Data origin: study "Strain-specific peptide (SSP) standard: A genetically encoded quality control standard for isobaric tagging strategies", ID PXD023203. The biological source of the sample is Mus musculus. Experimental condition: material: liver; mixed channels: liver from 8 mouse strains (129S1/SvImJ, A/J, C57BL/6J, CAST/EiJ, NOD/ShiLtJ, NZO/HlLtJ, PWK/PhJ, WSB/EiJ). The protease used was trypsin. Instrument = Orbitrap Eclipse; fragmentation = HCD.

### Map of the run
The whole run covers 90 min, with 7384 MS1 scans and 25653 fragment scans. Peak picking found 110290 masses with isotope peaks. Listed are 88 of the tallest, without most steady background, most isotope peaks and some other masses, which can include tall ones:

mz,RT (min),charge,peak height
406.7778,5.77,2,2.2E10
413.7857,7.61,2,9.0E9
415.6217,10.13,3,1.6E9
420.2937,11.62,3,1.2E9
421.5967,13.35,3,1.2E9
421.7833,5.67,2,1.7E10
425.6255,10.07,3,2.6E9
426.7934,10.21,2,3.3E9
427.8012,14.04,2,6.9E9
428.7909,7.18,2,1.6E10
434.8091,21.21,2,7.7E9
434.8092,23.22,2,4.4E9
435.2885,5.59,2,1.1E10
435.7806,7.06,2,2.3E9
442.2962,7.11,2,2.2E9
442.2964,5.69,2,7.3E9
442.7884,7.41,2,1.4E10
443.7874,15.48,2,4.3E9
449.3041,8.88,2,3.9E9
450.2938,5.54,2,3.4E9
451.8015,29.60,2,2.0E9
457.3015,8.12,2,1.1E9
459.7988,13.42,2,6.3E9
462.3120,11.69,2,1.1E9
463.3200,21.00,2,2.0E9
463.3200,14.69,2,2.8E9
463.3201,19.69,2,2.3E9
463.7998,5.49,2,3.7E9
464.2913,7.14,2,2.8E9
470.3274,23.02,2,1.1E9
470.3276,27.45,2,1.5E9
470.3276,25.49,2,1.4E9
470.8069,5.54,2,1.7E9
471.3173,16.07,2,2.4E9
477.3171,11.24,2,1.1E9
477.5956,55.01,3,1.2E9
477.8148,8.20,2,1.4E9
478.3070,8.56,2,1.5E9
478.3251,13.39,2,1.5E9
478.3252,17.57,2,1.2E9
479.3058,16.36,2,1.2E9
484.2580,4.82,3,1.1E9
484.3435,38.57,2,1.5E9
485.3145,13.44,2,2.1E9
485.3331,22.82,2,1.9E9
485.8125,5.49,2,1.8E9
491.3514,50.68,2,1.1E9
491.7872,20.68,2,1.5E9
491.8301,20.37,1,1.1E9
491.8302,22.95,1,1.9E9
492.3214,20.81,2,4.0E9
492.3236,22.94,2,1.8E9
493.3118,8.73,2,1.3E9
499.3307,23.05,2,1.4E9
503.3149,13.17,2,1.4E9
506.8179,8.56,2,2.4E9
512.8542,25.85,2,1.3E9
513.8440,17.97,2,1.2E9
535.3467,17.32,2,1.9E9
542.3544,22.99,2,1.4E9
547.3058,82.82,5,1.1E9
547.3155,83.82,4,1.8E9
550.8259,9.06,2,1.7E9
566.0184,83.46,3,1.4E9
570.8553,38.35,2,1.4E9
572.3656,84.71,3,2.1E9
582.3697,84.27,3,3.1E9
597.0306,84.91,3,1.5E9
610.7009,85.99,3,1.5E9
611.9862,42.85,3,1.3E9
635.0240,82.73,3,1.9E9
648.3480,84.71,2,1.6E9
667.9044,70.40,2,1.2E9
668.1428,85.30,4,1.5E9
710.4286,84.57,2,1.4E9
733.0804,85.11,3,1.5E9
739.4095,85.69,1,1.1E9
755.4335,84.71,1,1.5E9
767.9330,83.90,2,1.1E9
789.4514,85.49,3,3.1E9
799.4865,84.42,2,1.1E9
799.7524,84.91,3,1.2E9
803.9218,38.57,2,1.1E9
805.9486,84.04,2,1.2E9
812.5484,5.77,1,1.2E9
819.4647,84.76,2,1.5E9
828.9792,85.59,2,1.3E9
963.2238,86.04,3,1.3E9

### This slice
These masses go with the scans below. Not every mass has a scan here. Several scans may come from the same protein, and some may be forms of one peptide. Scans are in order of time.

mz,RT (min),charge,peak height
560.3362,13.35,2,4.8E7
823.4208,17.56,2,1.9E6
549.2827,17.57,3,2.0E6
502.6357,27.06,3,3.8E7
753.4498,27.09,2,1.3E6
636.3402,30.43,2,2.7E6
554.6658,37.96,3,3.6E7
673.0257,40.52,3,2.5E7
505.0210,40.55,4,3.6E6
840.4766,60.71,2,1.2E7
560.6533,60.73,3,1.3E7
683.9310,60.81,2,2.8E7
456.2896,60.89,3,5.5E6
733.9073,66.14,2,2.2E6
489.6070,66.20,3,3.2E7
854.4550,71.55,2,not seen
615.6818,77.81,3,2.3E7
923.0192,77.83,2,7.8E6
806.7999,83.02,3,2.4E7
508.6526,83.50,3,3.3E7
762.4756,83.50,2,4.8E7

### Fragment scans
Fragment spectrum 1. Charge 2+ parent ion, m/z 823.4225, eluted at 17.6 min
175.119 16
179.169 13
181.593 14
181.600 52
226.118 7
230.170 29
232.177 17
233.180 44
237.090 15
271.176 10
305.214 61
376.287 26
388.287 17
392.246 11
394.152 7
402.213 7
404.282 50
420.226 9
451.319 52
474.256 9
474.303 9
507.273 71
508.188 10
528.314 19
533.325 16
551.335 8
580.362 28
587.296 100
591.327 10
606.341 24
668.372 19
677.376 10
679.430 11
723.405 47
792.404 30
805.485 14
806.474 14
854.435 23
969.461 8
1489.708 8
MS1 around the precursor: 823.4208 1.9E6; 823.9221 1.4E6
Annotation: [(305.214, "whole tag"), (392.246, "b1"), (451.319, "y1"), (507.273, "b2"), (606.341, "b3"), (668.372, "y3"), (677.376, "b4"), (792.404, "b5"), (854.435, "y5"), (969.461, "y6")]
Suggested sequence: [TMTpro]-SDVADGEGC[Carbamidomethyl]K[TMTpro], 99%
From: Lon protease homolog 2, peroxisomal (Lonp2, Q9DBN5)

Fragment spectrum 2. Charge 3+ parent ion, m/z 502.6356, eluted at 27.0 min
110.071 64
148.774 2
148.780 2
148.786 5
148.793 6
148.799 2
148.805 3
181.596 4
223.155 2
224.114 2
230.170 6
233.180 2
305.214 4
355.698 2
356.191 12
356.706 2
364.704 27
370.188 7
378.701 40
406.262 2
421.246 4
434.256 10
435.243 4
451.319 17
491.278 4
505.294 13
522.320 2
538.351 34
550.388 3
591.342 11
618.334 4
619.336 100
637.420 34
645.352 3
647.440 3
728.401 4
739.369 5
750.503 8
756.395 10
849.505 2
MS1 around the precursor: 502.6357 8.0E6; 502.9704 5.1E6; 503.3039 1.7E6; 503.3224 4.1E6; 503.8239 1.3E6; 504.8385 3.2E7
Annotation: [(110.071, "Imm-H"), (305.214, "whole tag"), (370.188, "b4-NH3 2+"), (378.701, "b4 2+"), (406.262, "a1"), (434.256, "b1"), (435.243, "b5 2+"), (451.319, "y1"), (505.294, "b2"), (538.351, "y2"), (591.342, "a3"), (619.336, "b3"), (637.420, "y3"), (728.401, "a4"), (739.369, "b4-NH3"), (750.503, "y4"), (756.395, "b4")]
Suggested sequence: [TMTpro]-EANHLVSK[TMTpro], 99%
From: Cytochrome P450 1A2 (Cyp1a2, P00186)

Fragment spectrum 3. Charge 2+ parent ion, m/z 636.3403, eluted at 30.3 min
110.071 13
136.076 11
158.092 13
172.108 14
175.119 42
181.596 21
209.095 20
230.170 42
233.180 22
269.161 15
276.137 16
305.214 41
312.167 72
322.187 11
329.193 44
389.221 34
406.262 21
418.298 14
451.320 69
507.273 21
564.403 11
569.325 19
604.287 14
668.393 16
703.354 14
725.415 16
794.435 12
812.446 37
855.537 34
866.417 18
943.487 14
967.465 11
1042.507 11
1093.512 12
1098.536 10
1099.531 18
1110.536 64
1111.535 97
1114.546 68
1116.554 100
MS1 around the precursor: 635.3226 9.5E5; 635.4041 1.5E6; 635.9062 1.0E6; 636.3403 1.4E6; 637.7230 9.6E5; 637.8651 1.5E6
Annotation: [(136.076, "Imm-Y"), (158.092, "y1-NH3"), (175.119, "y1"), (305.214, "whole tag"), (312.167, "y3-NH3"), (329.193, "y3"), (406.262, "b1"), (569.325, "b2"), (604.287, "y6"), (668.393, "b3"), (703.354, "y7"), (725.415, "b4"), (794.435, "b5-H2O"), (812.446, "b5"), (866.417, "y8"), (943.487, "b6")]
Suggested sequence: [TMTpro]-TYVGSMPGR, 99%
From: Lon protease homolog 2, peroxisomal (Lonp2, Q9DBN5)

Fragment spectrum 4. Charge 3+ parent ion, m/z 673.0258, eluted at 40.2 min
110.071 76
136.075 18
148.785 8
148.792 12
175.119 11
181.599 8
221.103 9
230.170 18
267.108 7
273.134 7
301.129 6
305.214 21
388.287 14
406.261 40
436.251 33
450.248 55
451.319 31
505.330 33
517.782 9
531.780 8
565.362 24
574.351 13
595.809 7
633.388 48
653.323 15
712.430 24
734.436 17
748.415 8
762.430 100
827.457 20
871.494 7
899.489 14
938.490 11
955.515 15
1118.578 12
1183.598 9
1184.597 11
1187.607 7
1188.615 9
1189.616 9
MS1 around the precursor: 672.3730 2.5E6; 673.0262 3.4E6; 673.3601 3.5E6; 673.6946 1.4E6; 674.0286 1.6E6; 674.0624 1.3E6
Annotation: [(110.071, "Imm-H"), (136.075, "Imm-Y"), (267.108, "internal EH"), (273.134, "internal HY-CO"), (301.129, "internal HY"), (305.214, "whole tag"), (406.261, "b1"), (450.248, "b5 2+"), (451.319, "y1"), (505.330, "b2"), (531.780, "b6 2+"), (565.362, "y2"), (595.809, "b7 2+"), (633.388, "b3"), (653.323, "b8 2+"), (712.430, "y3"), (734.436, "a4"), (762.430, "b4"), (827.457, "y4"), (871.494, "a5"), (899.489, "b5"), (938.490, "y5-NH3"), (955.515, "y5"), (1118.578, "y6")]
Suggested sequence: [TMTpro]-TVQEHYQDFNK[TMTpro], 99%
From: Cytochrome P450 1A2 (Cyp1a2, P00186)

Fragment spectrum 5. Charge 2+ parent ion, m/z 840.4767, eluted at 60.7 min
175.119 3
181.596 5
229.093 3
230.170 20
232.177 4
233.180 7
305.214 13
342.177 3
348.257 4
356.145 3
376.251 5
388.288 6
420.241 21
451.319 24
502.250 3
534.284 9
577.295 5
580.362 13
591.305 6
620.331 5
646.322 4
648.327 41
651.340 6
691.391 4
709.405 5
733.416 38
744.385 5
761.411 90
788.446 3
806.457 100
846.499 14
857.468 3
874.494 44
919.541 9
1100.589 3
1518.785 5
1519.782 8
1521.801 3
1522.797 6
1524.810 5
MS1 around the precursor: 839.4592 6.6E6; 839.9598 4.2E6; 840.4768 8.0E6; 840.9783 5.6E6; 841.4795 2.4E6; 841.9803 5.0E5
Annotation: [(229.093, "internal NGG"), (305.214, "whole tag"), (342.177, "internal NGGL"), (356.145, "internal PEE"), (420.241, "b1"), (451.319, "y1"), (534.284, "b2"), (580.362, "y2"), (591.305, "b3"), (620.331, "a4"), (648.327, "b4"), (691.391, "y3-H2O"), (709.405, "y3"), (733.416, "a5"), (744.385, "b5-NH3"), (761.411, "b5"), (788.446, "y4-H2O"), (806.457, "y4"), (846.499, "a6"), (857.468, "b6-NH3"), (874.494, "b6"), (919.541, "y5"), (1100.589, "b8")]
Suggested sequence: [TMTpro]-DNGGLIPEEK[TMTpro], 99%
From: Cytochrome P450 1A2 (Cyp1a2, P00186)

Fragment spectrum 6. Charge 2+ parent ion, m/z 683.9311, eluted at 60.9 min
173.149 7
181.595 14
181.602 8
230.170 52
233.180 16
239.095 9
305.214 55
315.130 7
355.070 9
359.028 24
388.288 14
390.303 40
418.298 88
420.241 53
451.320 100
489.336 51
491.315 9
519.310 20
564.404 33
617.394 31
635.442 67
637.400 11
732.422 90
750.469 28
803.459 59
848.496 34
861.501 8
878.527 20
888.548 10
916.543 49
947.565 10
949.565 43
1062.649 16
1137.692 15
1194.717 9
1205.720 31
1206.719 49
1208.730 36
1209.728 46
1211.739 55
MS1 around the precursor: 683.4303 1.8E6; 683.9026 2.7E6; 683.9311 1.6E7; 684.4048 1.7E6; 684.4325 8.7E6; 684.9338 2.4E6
Annotation: [(305.214, "whole tag"), (315.130, "internal AQD"), (390.303, "a1"), (418.298, "b1"), (451.320, "y1"), (489.336, "b2"), (564.404, "y2"), (617.394, "b3"), (635.442, "y3"), (732.422, "b4"), (750.469, "y4"), (803.459, "b5"), (861.501, "y5-NH3"), (878.527, "y5"), (888.548, "a6"), (916.543, "b6"), (949.565, "y6")]
Suggested sequence: [TMTpro]-LAQDALK[TMTpro], 98%
From: Cytochrome P450 1A2 (Cyp1a2, P00186) (or a close relative)

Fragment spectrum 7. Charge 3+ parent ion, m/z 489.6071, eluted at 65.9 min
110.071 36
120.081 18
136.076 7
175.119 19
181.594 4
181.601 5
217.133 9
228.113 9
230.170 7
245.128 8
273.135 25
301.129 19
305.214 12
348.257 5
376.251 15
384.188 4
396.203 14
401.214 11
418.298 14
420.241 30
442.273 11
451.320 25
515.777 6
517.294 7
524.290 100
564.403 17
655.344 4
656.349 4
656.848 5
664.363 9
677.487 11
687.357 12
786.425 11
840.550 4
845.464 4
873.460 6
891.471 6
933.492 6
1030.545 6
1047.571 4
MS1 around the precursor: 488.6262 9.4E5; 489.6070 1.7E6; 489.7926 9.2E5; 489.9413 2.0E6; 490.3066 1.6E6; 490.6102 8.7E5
Annotation: [(120.081, "Imm-F"), (175.119, "y1"), (217.133, "internal PF-CO"), (245.128, "internal PF"), (305.214, "whole tag"), (384.188, "y3-NH3"), (401.214, "y3"), (420.241, "b1"), (515.777, "y8-NH3 2+"), (517.294, "b2"), (524.290, "y8 2+"), (664.363, "b3"), (687.357, "y5-NH3"), (786.425, "y6-NH3"), (933.492, "y7-NH3"), (1030.545, "y8-NH3"), (1047.571, "y8")]
Suggested sequence: [TMTpro]-DPFVFRPER, 99%
From: Cytochrome P450 1A2 (Cyp1a2, P00186)

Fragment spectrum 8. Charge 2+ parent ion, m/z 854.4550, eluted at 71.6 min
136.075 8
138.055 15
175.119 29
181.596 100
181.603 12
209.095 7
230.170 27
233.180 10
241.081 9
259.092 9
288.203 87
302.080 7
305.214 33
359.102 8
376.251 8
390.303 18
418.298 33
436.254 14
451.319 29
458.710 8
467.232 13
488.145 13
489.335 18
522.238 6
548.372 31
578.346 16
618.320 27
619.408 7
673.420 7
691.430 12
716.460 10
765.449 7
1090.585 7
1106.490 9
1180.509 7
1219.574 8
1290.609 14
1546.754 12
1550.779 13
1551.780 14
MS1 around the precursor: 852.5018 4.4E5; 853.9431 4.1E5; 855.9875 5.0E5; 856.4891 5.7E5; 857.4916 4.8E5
Annotation: [(175.119, "y1"), (288.203, "y2"), (305.214, "whole tag"), (390.303, "a1"), (418.298, "b1"), (489.335, "b2"), (618.320, "y5"), (716.460, "b5"), (1090.585, "b8"), (1106.490, "y10"), (1219.574, "y11"), (1290.609, "y12")]
Suggested sequence: [TMTpro]-IALGGVC[Carbamidomethyl]DQSDIR, 99%
From: Lon protease homolog 2, peroxisomal (Lonp2, Q9DBN5)

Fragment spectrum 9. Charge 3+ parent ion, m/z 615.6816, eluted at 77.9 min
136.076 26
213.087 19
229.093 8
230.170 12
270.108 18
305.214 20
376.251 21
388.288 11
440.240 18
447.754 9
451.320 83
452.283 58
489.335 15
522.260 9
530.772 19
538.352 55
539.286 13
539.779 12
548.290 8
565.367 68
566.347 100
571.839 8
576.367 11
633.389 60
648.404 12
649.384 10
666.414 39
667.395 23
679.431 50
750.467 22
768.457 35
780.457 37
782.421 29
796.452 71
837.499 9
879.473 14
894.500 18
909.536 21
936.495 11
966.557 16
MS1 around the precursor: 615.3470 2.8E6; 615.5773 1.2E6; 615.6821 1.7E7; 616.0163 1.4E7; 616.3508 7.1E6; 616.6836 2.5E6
Annotation: [(229.093, "internal NN"), (305.214, "whole tag"), (451.320, "y1"), (452.283, "b1"), (565.367, "b2"), (566.347, "y2"), (648.404, "b3-H2O"), (666.414, "b3"), (679.431, "y3"), (750.467, "y4"), (780.457, "b4"), (837.499, "y5"), (894.500, "b5")]
Suggested sequence: [TMTpro]-FLTNNNSAIDK[TMTpro], 99%
From: Cytochrome P450 1A2 (Cyp1a2, P00186)

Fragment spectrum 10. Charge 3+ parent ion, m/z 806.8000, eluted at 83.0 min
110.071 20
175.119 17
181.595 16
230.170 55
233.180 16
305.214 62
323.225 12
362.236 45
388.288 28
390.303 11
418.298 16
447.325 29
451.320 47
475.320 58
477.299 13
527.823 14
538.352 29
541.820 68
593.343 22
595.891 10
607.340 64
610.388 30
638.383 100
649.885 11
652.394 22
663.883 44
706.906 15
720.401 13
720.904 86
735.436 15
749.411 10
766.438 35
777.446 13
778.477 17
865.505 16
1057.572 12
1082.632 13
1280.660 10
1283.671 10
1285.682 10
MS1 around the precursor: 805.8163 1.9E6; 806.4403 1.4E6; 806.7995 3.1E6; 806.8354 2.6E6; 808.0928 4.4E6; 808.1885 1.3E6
Annotation: [(305.214, "whole tag"), (451.320, "y1"), (477.299, "b3 2+"), (538.352, "y2"), (541.820, "b4 2+"), (607.340, "b5 2+"), (652.394, "y3"), (663.883, "b6 2+"), (720.904, "b7 2+"), (749.411, "y4-NH3"), (766.438, "y4"), (777.446, "b8 2+"), (865.505, "y5"), (1082.632, "b4")]
Suggested sequence: [TMTpro]-K[TMTpro]SEEMLNIVNNSK[TMTpro], 99%
From: Cytochrome P450 1A2 (Cyp1a2, P00186)

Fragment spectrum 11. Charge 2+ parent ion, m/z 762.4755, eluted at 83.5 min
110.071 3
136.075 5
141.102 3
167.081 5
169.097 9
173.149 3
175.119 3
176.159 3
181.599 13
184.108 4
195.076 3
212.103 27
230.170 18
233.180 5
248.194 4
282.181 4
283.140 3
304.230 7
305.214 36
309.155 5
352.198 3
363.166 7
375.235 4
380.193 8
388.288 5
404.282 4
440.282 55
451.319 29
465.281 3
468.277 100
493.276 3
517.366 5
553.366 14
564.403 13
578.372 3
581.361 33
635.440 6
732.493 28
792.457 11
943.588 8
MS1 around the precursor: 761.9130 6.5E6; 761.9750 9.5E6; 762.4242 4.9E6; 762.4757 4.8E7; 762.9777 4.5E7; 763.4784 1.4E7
Annotation: [(136.075, "Imm-Y"), (141.102, "internal PA-CO"), (169.097, "internal PA"), (184.108, "internal PN-CO"), (212.103, "internal PN"), (282.181, "internal PAL"), (283.140, "internal NPA"), (305.214, "whole tag"), (309.155, "internal PNP"), (380.193, "internal PNPA"), (440.282, "a1"), (451.319, "y1"), (468.277, "b1"), (493.276, "internal PNPAL"), (553.366, "a2"), (564.403, "y2"), (581.361, "b2"), (635.440, "y3"), (732.493, "y4"), (792.457, "b4"), (943.588, "y6")]
Suggested sequence: [TMTpro]-YLPNPALK[TMTpro], 99%
From: Cytochrome P450 1A2 (Cyp1a2, P00186)

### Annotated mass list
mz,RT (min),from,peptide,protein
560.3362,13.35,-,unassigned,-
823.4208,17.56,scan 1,[TMTpro]-SDVADGEGC[Carbamidomethyl]K[TMTpro],Lonp2
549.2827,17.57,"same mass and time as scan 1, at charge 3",[TMTpro]-SDVADGEGC[Carbamidomethyl]K[TMTpro],Lonp2
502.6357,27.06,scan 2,[TMTpro]-EANHLVSK[TMTpro],Cyp1a2
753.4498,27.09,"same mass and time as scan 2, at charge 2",[TMTpro]-EANHLVSK[TMTpro],Cyp1a2
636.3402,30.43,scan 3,[TMTpro]-TYVGSMPGR,Lonp2
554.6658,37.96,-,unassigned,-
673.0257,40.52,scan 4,[TMTpro]-TVQEHYQDFNK[TMTpro],Cyp1a2
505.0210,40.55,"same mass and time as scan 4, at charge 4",[TMTpro]-TVQEHYQDFNK[TMTpro],Cyp1a2
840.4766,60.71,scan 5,[TMTpro]-DNGGLIPEEK[TMTpro],Cyp1a2
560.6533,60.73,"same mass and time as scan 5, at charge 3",[TMTpro]-DNGGLIPEEK[TMTpro],Cyp1a2
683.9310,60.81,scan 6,[TMTpro]-LAQDALK[TMTpro],Cyp1a2 (or a close relative)
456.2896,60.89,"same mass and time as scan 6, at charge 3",[TMTpro]-LAQDALK[TMTpro],Cyp1a2 (or a close relative)
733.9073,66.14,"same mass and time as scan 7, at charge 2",[TMTpro]-DPFVFRPER,Cyp1a2
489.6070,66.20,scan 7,[TMTpro]-DPFVFRPER,Cyp1a2
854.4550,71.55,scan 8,[TMTpro]-IALGGVC[Carbamidomethyl]DQSDIR,Lonp2
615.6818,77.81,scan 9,[TMTpro]-FLTNNNSAIDK[TMTpro],Cyp1a2
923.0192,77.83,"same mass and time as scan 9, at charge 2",[TMTpro]-FLTNNNSAIDK[TMTpro],Cyp1a2
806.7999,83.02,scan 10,[TMTpro]-K[TMTpro]SEEMLNIVNNSK[TMTpro],Cyp1a2
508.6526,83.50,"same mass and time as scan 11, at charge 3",[TMTpro]-YLPNPALK[TMTpro],Cyp1a2
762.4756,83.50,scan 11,[TMTpro]-YLPNPALK[TMTpro],Cyp1a2

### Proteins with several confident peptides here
- Scans 1, 3 and 8: 3 peptides of Lon protease homolog 2, peroxisomal (Lonp2, Q9DBN5). These scans cover residues 399-411, 416-424 and 592-601 of its 852 residues.
- Scans 2, 4, 5, 6, 7, 9, 10 and 11: 8 peptides of Cytochrome P450 1A2 (Cyp1a2, P00186). These scans cover residues 138-144, 167-174, 211-223, 243-250, 266-276, 295-304 and 421-440 of its 513 residues. 1 of the peptides could also come from a close relative.